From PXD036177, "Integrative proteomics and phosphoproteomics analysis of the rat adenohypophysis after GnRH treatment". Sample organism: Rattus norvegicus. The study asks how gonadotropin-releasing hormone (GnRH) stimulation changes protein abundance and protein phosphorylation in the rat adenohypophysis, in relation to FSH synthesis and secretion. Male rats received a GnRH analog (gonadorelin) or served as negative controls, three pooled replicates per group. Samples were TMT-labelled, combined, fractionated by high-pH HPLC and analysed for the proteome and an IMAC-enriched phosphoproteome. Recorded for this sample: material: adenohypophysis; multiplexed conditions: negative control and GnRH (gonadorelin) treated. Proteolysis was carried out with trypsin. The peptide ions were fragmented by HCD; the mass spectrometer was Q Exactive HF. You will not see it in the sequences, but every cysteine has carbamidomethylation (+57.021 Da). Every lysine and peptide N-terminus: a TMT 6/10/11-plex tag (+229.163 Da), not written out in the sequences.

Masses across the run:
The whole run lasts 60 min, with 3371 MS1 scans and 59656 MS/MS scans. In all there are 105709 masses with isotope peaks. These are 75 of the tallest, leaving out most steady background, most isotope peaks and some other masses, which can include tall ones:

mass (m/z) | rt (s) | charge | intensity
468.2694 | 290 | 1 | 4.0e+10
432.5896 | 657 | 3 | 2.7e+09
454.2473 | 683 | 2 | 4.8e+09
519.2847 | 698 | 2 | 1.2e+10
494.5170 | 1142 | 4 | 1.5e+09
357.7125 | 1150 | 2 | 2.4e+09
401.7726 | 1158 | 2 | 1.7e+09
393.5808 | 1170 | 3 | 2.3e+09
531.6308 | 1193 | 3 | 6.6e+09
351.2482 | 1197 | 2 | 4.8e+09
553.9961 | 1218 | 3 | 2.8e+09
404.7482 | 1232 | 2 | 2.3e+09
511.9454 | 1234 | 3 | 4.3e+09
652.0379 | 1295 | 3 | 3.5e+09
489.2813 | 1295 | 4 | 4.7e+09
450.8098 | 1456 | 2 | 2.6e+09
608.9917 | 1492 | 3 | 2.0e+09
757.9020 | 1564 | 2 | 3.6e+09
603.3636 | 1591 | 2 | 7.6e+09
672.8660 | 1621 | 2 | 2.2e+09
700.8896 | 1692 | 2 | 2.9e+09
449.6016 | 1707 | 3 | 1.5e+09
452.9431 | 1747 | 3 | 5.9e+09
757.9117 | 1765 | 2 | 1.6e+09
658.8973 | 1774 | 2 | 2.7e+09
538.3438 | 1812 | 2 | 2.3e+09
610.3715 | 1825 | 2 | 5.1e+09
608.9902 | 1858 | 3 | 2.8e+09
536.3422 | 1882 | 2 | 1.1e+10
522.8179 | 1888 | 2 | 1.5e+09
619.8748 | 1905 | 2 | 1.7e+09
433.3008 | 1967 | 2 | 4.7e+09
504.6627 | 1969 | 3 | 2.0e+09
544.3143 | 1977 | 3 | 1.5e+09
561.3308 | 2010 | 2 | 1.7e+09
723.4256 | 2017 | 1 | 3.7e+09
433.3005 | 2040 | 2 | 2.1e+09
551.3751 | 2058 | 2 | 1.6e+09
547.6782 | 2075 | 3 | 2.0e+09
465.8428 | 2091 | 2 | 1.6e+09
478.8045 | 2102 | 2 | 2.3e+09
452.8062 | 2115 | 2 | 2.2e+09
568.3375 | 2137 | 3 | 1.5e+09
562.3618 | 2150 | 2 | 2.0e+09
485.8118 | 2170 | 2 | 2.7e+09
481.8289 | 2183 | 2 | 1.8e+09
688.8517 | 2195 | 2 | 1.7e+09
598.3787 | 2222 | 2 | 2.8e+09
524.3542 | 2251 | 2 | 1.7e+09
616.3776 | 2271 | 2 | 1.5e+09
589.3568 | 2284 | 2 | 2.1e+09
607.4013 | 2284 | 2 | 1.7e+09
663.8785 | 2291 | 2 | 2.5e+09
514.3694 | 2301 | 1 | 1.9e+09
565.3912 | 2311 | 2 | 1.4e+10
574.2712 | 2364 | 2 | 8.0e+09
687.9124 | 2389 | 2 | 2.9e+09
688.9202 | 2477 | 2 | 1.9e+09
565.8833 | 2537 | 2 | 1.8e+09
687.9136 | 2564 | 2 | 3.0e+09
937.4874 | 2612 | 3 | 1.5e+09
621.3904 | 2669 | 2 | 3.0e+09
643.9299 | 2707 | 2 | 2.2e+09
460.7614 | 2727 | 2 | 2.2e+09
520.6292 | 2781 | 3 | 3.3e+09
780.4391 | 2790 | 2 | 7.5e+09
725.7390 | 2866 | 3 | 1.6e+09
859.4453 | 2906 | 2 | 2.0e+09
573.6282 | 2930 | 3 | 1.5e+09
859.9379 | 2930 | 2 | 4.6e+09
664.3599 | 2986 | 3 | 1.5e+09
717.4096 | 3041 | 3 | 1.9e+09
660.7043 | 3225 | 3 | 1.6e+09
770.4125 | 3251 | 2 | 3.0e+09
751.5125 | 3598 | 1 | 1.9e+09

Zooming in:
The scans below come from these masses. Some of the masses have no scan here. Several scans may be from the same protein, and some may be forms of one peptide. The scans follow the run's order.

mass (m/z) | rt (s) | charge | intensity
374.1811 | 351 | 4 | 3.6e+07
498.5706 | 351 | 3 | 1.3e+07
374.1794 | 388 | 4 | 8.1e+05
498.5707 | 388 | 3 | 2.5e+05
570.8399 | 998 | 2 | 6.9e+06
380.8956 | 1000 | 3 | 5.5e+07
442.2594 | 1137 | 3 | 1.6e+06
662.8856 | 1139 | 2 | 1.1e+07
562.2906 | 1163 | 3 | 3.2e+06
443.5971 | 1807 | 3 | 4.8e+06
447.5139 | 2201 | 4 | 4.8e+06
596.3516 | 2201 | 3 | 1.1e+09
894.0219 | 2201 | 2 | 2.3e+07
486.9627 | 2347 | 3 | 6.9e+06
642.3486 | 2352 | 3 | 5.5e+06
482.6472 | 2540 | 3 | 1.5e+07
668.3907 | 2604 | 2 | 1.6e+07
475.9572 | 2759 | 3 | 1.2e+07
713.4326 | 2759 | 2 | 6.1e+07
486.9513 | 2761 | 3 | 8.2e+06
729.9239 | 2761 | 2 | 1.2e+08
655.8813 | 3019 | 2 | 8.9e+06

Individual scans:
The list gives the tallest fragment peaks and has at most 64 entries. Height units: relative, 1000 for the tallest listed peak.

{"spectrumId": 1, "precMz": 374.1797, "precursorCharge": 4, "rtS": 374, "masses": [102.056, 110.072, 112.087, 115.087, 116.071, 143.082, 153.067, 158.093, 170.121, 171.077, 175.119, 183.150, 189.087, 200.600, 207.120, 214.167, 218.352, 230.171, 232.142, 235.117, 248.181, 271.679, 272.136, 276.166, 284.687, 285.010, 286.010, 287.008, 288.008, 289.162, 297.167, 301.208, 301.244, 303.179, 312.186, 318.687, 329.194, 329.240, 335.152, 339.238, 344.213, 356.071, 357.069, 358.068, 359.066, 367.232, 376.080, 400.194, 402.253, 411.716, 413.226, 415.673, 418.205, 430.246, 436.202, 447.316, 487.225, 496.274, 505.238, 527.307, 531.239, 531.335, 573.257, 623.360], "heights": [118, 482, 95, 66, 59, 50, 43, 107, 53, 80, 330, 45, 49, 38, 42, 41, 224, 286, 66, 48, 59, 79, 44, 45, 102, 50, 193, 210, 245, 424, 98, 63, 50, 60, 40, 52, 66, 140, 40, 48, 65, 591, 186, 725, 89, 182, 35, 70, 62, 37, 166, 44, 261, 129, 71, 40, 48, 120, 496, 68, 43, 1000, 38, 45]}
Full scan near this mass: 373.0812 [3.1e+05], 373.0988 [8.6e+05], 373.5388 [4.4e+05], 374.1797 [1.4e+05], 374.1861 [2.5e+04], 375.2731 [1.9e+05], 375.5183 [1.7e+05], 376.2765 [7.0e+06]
Fragment annotation: 102.056 is imm(E); 110.072 is imm(H); 112.087 is imm(R-NH3); 158.093 is y1-NH3+; 175.119 is y1+; 230.171 is intact tag; 301.208 is b1+; 335.152 is y2+; 402.253 is a2+; 415.673 is y6++; 430.246 is b2+; 436.202 is y3+; 527.307 is b3+; 573.257 is y4+
Possible peptides:
1) AEPHPCHTCR (prob. 99%)
From: Protein disulfide isomerase Creld1 (Creld1, Q4V7F2)

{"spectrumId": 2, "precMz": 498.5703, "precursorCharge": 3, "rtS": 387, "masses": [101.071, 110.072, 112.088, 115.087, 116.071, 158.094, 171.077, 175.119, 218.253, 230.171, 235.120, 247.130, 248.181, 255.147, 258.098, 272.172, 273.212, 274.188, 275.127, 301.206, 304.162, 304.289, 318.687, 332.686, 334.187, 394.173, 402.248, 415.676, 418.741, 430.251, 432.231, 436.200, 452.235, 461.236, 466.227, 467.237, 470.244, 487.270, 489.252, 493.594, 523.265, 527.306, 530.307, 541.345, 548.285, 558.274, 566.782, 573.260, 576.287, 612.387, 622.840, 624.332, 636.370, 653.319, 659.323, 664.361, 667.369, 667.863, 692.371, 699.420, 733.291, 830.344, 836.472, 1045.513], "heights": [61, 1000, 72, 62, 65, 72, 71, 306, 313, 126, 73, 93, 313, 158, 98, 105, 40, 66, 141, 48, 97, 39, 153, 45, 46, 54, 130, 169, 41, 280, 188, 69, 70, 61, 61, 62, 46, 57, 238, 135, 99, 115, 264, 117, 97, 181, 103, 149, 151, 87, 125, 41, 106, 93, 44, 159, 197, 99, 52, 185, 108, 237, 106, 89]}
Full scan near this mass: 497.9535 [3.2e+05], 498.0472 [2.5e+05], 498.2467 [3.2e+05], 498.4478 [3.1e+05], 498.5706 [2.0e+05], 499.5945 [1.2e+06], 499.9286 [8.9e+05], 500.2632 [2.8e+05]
The same neutral mass as scan 1, in a different charge state and at about the same time. Shared peaks include that scan's b1+, b2+, b3+, y1+, y3+, y4+ and y6++.
Fragment annotation: 110.072 is imm(H); 112.088 is imm(R-NH3); 158.094 is y1-NH3+; 175.119 is y1+; 230.171 is intact tag; 273.212 is a1+; 301.206 is b1+; 332.686 is b4++; 415.676 is y6++; 430.251 is b2+; 436.200 is y3+; 527.306 is b3+; 573.260 is y4+; 636.370 is a4+; 664.361 is b4+; 733.291 is y5+; 830.344 is y6+
Possible peptides:
1) AEPHPCHTCR (prob. 99%)
From: Protein disulfide isomerase Creld1 (Creld1, Q4V7F2)

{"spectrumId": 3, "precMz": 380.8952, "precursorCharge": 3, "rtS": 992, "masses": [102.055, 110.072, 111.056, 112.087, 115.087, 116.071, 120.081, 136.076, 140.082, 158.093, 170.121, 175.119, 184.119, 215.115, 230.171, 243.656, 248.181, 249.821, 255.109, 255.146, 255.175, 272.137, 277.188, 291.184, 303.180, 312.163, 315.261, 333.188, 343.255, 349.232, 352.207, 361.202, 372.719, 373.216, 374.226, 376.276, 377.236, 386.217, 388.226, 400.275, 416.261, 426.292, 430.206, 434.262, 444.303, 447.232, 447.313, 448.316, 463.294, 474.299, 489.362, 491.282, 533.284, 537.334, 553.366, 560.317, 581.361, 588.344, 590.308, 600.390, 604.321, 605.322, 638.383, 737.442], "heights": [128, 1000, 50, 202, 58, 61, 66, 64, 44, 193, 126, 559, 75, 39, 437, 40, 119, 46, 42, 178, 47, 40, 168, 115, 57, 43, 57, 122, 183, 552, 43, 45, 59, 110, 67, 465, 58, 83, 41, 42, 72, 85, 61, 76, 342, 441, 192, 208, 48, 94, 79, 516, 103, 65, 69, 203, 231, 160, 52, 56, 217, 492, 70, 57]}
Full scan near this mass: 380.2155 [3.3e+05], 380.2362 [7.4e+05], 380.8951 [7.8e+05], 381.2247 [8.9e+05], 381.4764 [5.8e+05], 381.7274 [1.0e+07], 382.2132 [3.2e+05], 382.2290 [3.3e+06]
Fragment annotation: 110.072 is imm(H); 112.087 is imm(R-NH3); 158.093 is y1-NH3+; 175.119 is y1+; 215.115 is y2-NH3+; 230.171 is intact tag; 291.184 is b3++; 315.261 is a1+; 333.188 is y3+; 343.255 is b1+; 426.292 is b2-H2O+; 430.206 is y4-NH3+; 444.303 is b2+; 447.232 is y4+; 553.366 is a3+; 560.317 is y5+; 581.361 is b3+
Possible peptides:
1) LTHINTGR (prob. 99%)
From: Stromal cell derived factor 2 (Sdf2, D4A4H5)

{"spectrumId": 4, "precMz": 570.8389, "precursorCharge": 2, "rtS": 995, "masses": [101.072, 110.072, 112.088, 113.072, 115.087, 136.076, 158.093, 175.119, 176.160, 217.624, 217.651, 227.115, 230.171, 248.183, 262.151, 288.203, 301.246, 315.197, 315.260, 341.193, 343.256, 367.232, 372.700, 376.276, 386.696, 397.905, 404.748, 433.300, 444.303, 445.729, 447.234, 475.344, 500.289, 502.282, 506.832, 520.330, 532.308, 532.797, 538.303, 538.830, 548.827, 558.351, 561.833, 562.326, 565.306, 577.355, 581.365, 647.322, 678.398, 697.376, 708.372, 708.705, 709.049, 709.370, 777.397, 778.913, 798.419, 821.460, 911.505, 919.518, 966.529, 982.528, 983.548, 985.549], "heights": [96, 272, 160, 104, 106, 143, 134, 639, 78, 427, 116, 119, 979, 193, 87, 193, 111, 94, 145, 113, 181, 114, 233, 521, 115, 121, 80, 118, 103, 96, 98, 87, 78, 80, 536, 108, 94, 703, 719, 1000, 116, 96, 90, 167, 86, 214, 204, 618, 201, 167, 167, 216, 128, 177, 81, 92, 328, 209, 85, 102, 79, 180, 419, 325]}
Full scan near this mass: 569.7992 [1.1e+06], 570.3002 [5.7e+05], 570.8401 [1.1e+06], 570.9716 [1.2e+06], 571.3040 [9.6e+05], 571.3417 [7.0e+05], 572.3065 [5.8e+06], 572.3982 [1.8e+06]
Same neutral mass as scan 3, at another charge and at about the same time. Recurring here: that scan's b1+, b2+, b3+, y1+ and y4+.
Fragment annotation: 110.072 is imm(H); 112.088 is imm(R-NH3); 158.093 is y1-NH3+; 175.119 is y1+; 230.171 is intact tag; 315.260 is a1+; 343.256 is b1+; 404.748 is b5++; 444.303 is b2+; 447.234 is y4+; 561.833 is p-H2O++; 562.326 is p-NH3++; 581.365 is b3+; 697.376 is y6+; 798.419 is y7+
Possible peptides:
1) LTHINTGR (prob. 99%)
From: Stromal cell derived factor 2 (Sdf2, D4A4H5)

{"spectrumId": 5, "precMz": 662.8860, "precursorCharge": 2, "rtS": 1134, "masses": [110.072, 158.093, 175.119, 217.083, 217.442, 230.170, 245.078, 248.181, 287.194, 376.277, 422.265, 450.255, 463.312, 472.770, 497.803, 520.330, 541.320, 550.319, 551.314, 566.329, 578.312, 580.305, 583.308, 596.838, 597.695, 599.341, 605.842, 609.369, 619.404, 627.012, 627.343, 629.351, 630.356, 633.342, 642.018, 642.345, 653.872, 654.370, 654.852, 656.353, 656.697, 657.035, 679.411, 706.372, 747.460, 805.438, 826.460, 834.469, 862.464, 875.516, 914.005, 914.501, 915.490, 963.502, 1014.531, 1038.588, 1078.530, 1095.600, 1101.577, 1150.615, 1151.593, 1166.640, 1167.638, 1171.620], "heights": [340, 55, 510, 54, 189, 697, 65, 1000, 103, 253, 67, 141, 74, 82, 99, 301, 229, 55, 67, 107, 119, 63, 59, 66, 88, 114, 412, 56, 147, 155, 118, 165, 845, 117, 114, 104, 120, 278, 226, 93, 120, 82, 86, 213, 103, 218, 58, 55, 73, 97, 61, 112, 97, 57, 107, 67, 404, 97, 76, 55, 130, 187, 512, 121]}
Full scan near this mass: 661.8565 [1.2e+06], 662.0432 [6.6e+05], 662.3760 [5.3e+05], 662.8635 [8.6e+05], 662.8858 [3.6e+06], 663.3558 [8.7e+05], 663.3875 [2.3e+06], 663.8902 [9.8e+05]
Fragment annotation: 230.170 is intact tag; 287.194 is b1+; 376.277 is y1+; 422.265 is a2+; 450.255 is b2+; 463.312 is y2+; 520.330 is y3+; 550.319 is a3+; 578.312 is b3+; 619.404 is y4+; 653.872 is p-H2O++; 654.370 is p-NH3++; 706.372 is b4+; 747.460 is y5+; 805.438 is b5+; 834.469 is a6+; 862.464 is b6+; 875.516 is y6+; 1038.588 is y7+
Possible peptides:
1) GYQQVGSK (prob. 99%)
From: Protein disulfide isomerase Creld1 (Creld1, Q4V7F2)

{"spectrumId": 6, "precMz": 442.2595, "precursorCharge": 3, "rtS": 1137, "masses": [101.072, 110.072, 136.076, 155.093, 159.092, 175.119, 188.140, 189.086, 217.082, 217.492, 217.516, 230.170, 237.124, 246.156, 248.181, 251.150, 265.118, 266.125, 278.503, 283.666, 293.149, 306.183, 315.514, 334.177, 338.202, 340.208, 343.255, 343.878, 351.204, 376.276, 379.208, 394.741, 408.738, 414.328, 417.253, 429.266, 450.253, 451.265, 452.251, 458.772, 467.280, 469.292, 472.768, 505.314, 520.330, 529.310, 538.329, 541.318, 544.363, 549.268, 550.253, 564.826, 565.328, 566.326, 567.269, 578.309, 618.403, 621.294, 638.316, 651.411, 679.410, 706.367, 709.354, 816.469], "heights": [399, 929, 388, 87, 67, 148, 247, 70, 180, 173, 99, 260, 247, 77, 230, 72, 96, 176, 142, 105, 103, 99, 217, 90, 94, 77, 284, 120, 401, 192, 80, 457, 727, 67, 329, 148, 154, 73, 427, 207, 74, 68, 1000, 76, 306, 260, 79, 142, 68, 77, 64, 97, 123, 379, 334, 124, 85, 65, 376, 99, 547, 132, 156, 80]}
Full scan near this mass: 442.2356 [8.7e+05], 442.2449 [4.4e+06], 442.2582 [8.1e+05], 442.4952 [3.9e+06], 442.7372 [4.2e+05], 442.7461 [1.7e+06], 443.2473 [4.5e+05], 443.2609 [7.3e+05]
The same neutral mass as scan 5, at another charge and at about the same time. Recurring here: scan 5's b2+, b3+, b4+, y1+ and y3+.
Fragment annotation: 101.072 is imm(Q); 136.076 is imm(Y); 230.170 is intact tag; 376.276 is y1+; 450.253 is b2+; 520.330 is y3+; 578.309 is b3+; 706.367 is b4+
Possible peptides:
1) GYQQVGSK (prob. 90%)
From: Protein disulfide isomerase Creld1 (Creld1, Q4V7F2)

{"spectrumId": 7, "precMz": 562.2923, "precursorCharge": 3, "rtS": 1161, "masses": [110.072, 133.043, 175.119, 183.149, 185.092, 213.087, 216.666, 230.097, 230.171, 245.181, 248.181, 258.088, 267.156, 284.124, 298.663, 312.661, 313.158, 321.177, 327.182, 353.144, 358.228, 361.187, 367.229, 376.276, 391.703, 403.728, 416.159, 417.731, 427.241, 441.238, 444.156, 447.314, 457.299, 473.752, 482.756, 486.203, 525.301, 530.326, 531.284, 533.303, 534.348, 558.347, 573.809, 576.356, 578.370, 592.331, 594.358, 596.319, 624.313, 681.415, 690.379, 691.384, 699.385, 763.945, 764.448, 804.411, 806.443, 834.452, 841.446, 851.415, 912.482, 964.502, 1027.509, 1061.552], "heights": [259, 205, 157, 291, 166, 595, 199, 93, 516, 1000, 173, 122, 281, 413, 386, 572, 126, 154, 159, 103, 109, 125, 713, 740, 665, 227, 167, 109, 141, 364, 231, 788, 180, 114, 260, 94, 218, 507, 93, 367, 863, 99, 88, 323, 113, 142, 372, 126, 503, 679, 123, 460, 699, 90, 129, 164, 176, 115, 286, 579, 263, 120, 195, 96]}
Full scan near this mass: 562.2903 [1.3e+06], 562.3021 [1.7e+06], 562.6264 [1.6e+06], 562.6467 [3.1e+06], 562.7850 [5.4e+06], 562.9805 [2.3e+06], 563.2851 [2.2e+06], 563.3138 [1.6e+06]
Fragment annotation: 110.072 is imm(H); 133.043 is imm(C(cam)); 230.171 is intact tag; 312.661 is b3++; 361.187 is b4++; 367.229 is b1+; 376.276 is y1+; 417.731 is b5++; 447.314 is y2+; 473.752 is y6-H2O++; 482.756 is y6++; 486.203 is internal PLCD; 531.284 is y7++; 558.347 is y3-H2O+; 576.356 is y3+; 596.319 is a3+; 624.313 is b3+; 691.384 is y4+; 834.452 is b5+; 851.415 is y5+; 964.502 is y6+; 1061.552 is y7+
Possible peptides:
1) HPCPLCDEAK (prob. 99%)
From: Glutaredoxin-like protein (C18h5orf63, A0ABK0L350)

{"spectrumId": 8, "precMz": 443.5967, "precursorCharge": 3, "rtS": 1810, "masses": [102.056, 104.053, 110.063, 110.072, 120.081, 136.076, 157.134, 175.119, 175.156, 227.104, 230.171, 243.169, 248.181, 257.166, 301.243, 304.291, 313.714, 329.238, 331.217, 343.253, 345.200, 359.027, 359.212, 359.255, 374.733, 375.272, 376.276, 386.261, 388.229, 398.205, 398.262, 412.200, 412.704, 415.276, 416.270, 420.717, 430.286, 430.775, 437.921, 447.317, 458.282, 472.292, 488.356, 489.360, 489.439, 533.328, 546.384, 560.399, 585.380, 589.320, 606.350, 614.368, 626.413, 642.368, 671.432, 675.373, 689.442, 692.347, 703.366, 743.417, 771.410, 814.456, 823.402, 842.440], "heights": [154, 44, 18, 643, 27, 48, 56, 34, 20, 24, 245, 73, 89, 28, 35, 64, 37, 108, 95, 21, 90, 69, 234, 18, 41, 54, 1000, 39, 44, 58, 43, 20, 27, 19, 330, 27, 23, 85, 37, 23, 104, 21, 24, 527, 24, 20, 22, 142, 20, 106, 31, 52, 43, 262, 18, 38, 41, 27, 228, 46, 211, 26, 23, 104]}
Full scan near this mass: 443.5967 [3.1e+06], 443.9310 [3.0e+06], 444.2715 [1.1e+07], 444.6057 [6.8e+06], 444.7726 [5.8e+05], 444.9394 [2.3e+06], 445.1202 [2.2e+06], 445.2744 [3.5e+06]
Fragment annotation: 104.053 is imm(M); 110.072 is imm(H); 230.171 is intact tag; 313.714 is y3++; 345.200 is b1+; 359.255 is y1-NH3+; 376.276 is y1+; 412.200 is b5-NH3++; 420.717 is b5++; 430.286 is a2+; 437.921 is p-NH3+++; 458.282 is b2+; 489.360 is y2+; 589.320 is b3+; 626.413 is y3+; 675.373 is a4+; 703.366 is b4+; 823.402 is b5-NH3+
Possible peptides:
1) DLMNHLK (prob. 95%)
From: Tyrosine-protein kinase (Jak1, A6JRN2)
Probably co-isolated: VSPEEAIK, 3+, precursor 444.27. Ions: 416.270 is b2+; 560.399 is y3+; 642.368 is b4+; 689.442 is y4+; 771.410 is b5+

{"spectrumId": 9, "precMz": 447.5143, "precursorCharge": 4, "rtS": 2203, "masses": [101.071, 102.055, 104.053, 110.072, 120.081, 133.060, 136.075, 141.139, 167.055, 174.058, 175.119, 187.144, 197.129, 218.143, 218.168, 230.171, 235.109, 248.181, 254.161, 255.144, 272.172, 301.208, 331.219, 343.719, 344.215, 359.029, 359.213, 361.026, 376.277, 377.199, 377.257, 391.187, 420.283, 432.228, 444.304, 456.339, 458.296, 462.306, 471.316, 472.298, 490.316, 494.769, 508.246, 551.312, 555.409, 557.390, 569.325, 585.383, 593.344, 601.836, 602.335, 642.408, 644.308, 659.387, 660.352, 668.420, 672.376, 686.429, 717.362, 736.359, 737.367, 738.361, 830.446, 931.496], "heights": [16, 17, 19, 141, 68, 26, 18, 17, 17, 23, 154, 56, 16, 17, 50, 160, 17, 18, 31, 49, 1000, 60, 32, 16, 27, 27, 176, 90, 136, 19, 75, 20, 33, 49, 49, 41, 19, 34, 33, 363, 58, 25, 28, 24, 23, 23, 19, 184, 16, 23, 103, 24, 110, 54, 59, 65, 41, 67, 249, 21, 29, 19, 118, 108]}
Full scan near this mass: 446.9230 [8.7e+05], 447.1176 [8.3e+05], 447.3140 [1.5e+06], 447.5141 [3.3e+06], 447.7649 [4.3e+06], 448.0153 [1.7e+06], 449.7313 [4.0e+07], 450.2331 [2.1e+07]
Fragment annotation: 102.055 is imm(E); 175.119 is y1+; 230.171 is intact tag; 254.161 is y2-H2O+; 255.144 is y2-NH3+; 272.172 is y2+; 331.219 is a1+; 359.213 is b1+; 444.304 is a2+; 472.298 is b2+; 494.769 is y6++; 551.312 is y7++; 557.390 is a3+; 585.383 is b3+; 601.836 is y8++; 602.335 is internal DEK; 668.420 is b4-H2O+; 686.429 is b4+; 717.362 is internal DEKD
Possible peptides:
1) ELLTLDEKDPR (prob. 99%)
From: Small ribosomal subunit protein uS4 (Rps9, P29314)

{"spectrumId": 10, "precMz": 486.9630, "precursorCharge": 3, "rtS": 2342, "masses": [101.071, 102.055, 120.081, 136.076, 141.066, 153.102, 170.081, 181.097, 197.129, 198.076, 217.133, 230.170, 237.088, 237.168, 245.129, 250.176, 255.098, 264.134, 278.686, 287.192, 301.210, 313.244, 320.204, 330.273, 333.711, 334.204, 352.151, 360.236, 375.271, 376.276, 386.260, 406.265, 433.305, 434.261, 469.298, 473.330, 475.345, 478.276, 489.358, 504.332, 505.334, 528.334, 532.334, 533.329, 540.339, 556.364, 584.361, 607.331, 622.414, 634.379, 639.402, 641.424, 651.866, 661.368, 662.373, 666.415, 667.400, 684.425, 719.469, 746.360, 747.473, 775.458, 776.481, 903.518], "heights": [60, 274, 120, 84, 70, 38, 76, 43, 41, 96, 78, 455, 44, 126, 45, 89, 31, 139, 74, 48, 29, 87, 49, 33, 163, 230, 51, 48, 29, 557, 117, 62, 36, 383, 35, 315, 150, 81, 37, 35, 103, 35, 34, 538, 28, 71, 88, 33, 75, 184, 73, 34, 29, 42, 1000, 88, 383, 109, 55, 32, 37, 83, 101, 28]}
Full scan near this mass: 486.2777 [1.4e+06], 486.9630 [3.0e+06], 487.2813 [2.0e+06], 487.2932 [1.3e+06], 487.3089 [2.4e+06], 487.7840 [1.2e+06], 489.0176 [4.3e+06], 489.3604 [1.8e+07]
Fragment annotation: 101.071 is imm(Q); 102.055 is imm(E); 120.081 is imm(F); 153.102 is internal T(-18.01)P-CO; 181.097 is internal T(-18.01)P; 230.170 is intact tag; 237.168 is y2++; 278.686 is y3++; 287.192 is b1+; 333.711 is y4-H2O++; 334.204 is y4-NH3++; 376.276 is y1+; 406.265 is a2+; 434.261 is b2+; 473.330 is y2+; 505.334 is a3+; 533.329 is b3+; 556.364 is y3+; 634.379 is a4+; 662.373 is b4+; 666.415 is y4-H2O+; 667.400 is y4-NH3+; 684.425 is y4+; 775.458 is b5+; 903.518 is b6+
Possible peptides:
1) GFVEIQT(-18.01)PK (prob. 90%)
From: Aspartate--tRNA ligase, cytoplasmic (Dars1, P15178)

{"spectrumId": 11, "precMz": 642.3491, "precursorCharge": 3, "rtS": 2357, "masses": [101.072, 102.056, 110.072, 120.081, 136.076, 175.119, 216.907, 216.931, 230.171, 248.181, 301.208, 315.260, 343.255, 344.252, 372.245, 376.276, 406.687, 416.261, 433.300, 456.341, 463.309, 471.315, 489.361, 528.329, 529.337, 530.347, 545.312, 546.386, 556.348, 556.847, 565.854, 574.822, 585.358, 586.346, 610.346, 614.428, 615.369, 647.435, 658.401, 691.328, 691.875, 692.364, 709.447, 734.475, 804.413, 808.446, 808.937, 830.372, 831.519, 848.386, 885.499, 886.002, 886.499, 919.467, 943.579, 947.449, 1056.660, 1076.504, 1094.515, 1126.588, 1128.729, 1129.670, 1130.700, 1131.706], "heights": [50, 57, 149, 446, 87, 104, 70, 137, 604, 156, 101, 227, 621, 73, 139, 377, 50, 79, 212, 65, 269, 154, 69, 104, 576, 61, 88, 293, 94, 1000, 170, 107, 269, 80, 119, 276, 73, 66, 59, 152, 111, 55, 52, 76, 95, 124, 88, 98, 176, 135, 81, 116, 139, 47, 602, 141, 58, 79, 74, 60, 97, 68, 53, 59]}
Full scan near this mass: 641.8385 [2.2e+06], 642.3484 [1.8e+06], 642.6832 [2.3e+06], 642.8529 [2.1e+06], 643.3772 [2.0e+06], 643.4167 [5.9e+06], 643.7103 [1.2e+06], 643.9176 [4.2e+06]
Fragment annotation: 102.056 is imm(E); 120.081 is imm(F); 230.171 is intact tag; 376.276 is y1+; 416.261 is y6++; 489.361 is y2+; 546.386 is y3+; 647.435 is y4+; 734.475 is y5+; 830.372 is b6-H2O+; 831.519 is y6+; 848.386 is b6+; 947.449 is b7+; 1076.504 is b8-H2O+; 1094.515 is b8+
Possible peptides:
1) GEEDTSVFPSTGIK (prob. 99%)
From: Protein LTV1 homolog (Ltv1, Q68FR7)

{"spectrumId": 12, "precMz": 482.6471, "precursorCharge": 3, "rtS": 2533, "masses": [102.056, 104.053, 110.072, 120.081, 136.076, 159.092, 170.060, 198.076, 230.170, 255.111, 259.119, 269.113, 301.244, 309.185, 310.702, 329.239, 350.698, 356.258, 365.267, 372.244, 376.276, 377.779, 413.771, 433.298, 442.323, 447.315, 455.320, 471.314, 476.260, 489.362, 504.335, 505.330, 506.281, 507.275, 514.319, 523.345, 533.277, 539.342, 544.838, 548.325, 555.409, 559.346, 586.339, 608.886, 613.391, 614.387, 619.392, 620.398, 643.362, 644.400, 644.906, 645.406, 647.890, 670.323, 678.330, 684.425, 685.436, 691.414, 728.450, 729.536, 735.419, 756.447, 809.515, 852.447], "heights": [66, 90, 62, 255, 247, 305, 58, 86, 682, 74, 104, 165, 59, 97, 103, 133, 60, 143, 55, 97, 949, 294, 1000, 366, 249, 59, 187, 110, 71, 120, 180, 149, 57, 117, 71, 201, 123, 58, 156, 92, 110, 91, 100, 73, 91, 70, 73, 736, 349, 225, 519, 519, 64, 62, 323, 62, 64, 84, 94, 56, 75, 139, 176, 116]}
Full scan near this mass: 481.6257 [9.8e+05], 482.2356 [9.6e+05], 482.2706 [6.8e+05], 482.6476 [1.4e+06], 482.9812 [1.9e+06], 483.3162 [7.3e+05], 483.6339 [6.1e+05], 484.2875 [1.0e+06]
Fragment annotation: 120.081 is imm(F); 230.170 is intact tag; 301.244 is a1+; 310.702 is y3++; 329.239 is b1+; 356.258 is b4++; 376.276 is y1+; 413.771 is b5++; 442.323 is b2+; 523.345 is y2+; 555.409 is b3+; 559.346 is y7++; 620.398 is y3+; 735.419 is y4+; 809.515 is b5-NH3+
Possible peptides:
1) VIIRDPFK (prob. 99%)
From: Arsenite methyltransferase (As3mt, Q8VHT6)

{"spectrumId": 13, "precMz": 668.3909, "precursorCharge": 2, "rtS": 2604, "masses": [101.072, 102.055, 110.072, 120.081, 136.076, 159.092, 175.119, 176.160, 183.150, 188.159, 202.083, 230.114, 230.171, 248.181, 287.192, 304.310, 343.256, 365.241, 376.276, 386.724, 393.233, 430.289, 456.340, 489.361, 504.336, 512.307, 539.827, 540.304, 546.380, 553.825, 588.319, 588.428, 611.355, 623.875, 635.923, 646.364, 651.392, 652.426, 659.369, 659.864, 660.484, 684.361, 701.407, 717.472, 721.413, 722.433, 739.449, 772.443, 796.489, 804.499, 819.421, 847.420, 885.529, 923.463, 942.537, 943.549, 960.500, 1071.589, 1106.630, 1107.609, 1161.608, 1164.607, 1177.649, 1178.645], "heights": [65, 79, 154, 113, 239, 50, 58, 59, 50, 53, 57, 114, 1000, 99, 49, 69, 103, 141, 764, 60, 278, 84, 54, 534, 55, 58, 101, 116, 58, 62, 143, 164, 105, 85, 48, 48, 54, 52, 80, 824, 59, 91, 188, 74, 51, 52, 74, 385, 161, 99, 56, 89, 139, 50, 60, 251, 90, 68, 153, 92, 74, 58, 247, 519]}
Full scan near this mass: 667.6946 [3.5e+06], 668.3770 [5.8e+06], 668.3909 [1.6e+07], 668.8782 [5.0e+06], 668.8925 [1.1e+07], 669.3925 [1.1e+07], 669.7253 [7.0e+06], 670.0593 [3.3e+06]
Fragment annotation: 120.081 is imm(F); 136.076 is imm(Y); 230.171 is intact tag; 365.241 is a1+; 376.276 is y1+; 393.233 is b1+; 489.361 is y2+; 512.307 is a2+; 540.304 is b2+; 652.426 is y3+; 684.361 is b4+; 722.433 is y4-NH3+; 739.449 is y4+; 819.421 is a5+; 847.420 is b5+; 943.549 is y6+; 960.500 is b6+
Possible peptides:
1) YFGSYLK (prob. 99%)
From: non-specific serine/threonine protein kinase (Stk25, A0A8I5ZQ80)

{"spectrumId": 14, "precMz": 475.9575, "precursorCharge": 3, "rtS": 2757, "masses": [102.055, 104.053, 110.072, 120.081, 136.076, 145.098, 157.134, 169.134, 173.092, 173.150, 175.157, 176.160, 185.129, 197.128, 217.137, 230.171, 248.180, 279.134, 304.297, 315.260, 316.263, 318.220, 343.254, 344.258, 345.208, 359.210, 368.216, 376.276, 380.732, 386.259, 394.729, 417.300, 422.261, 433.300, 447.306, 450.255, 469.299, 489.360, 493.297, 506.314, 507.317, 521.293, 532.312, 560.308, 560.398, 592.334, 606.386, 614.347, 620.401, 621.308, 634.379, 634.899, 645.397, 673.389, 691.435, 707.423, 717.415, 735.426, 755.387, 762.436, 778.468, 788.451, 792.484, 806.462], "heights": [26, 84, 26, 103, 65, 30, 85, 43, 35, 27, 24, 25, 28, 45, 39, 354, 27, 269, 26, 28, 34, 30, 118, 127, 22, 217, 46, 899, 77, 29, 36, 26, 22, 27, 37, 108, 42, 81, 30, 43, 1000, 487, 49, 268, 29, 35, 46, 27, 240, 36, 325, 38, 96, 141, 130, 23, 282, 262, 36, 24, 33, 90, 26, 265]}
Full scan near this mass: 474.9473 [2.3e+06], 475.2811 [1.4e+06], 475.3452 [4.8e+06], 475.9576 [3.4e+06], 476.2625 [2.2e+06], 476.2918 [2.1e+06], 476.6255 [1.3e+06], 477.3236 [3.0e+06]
Fragment annotation: 104.053 is imm(M); 136.076 is imm(Y); 145.098 is internal TA-CO; 157.134 is internal AL-CO; 173.092 is internal TA; 185.129 is internal AL; 230.171 is intact tag; 376.276 is y1+; 422.261 is a2+; 450.255 is b2+; 493.297 is a3+; 507.317 is y2+; 521.293 is b3+; 606.386 is a4+; 620.401 is y3+; 634.379 is b4+; 691.435 is y4+; 717.415 is b5-H2O+; 735.426 is b5+; 778.468 is a6+; 788.451 is b6-H2O+; 792.484 is y5+; 806.462 is b6+
Possible peptides:
1) GYALTAIMK (prob. 90%)
2) GYAITALMK (prob. 5%)
From: AP-1 complex subunit gamma (Ap1g1, A0A8I5Y697)

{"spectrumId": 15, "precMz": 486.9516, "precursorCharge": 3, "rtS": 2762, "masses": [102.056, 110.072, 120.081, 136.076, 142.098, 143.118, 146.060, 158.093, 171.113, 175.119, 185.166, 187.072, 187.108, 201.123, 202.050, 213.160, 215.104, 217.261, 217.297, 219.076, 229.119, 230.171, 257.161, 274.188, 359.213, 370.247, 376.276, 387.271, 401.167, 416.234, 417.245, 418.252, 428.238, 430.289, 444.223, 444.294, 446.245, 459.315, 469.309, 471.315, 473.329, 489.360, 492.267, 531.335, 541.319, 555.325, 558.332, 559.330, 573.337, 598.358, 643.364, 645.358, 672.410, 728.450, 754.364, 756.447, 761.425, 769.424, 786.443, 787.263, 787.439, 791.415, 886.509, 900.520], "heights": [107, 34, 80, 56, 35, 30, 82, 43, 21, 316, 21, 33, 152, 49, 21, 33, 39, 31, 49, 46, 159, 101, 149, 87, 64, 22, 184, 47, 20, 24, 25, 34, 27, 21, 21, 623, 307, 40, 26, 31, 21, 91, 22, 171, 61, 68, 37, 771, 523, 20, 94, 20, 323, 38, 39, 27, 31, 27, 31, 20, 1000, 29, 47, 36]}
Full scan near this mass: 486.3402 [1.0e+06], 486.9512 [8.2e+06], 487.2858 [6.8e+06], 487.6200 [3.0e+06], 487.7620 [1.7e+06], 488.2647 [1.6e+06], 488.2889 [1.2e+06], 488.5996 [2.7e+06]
Fragment annotation: 102.056 is imm(E); 143.118 is internal GI-CO; 158.093 is y1-NH3+; 171.113 is internal GI; 175.119 is y1+; 185.166 is internal IV-CO; 187.072 is internal EG; 187.108 is internal DV-CO; 201.123 is internal SI; 213.160 is internal IV; 215.104 is internal DV; 229.119 is internal ID; 230.171 is intact tag; 257.161 is y2-NH3+; 274.188 is y2+; 359.213 is b1+; 370.247 is y3-NH3+; 387.271 is y3+; 401.167 is internal DVEG; 418.252 is a2+; 428.238 is b2-H2O+; 444.294 is y4+; 446.245 is b2+; 531.335 is a3+; 541.319 is b3-H2O+; 555.325 is y5-H2O+; 559.330 is b3+; 573.337 is y5+; 672.410 is b4+; 769.424 is b5-H2O+; 787.439 is b5+; 886.509 is b6+; 900.520 is y8+
Possible peptides:
1) ESIIDVEGIVR (prob. 99%)
From: Aspartate--tRNA ligase, cytoplasmic (Dars1, P15178)

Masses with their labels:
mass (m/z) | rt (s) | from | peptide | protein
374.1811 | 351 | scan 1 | AEPHPCHTCR | Creld1
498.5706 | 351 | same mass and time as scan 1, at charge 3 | AEPHPCHTCR | Creld1
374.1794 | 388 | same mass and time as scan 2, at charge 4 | AEPHPCHTCR | Creld1
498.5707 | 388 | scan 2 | AEPHPCHTCR | Creld1
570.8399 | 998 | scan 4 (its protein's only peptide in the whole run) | LTHINTGR | Sdf2 (rests on one peptide)
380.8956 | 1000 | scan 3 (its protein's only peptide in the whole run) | LTHINTGR | Sdf2 (rests on one peptide)
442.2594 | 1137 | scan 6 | GYQQVGSK | Creld1
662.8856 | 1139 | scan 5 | GYQQVGSK | Creld1
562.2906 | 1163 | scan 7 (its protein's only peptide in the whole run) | HPCPLCDEAK | C18h5orf63 (rests on one peptide)
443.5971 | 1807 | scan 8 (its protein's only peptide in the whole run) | DLMNHLK | Jak1 (rests on one peptide)
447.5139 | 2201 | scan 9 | ELLTLDEKDPR | Rps9
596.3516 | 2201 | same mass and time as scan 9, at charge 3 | ELLTLDEKDPR | Rps9
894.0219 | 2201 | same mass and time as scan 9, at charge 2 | ELLTLDEKDPR | Rps9
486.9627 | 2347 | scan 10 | GFVEIQT(-18.01)PK | Dars1
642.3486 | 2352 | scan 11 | GEEDTSVFPSTGIK | Ltv1
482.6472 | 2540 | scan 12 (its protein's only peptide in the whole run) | VIIRDPFK | As3mt (rests on one peptide)
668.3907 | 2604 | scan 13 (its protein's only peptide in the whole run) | YFGSYLK | Stk25 (rests on one peptide)
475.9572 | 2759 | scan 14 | GYALTAIMK | Ap1g1
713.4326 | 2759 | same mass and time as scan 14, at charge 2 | GYALTAIMK | Ap1g1
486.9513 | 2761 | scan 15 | ESIIDVEGIVR | Dars1
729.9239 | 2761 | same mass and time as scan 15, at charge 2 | ESIIDVEGIVR | Dars1
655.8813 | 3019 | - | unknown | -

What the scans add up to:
- Scans 1, 2, 5 and 6: 2 peptides of Protein disulfide isomerase Creld1 (Creld1, Q4V7F2). These scans cover residues 41-50 and 295-302 of its 420 residues.
- Scans 10 and 15: 2 peptides of Aspartate--tRNA ligase, cytoplasmic (Dars1, P15178). These scans cover residues 111-121 and 214-222 of its 501 residues.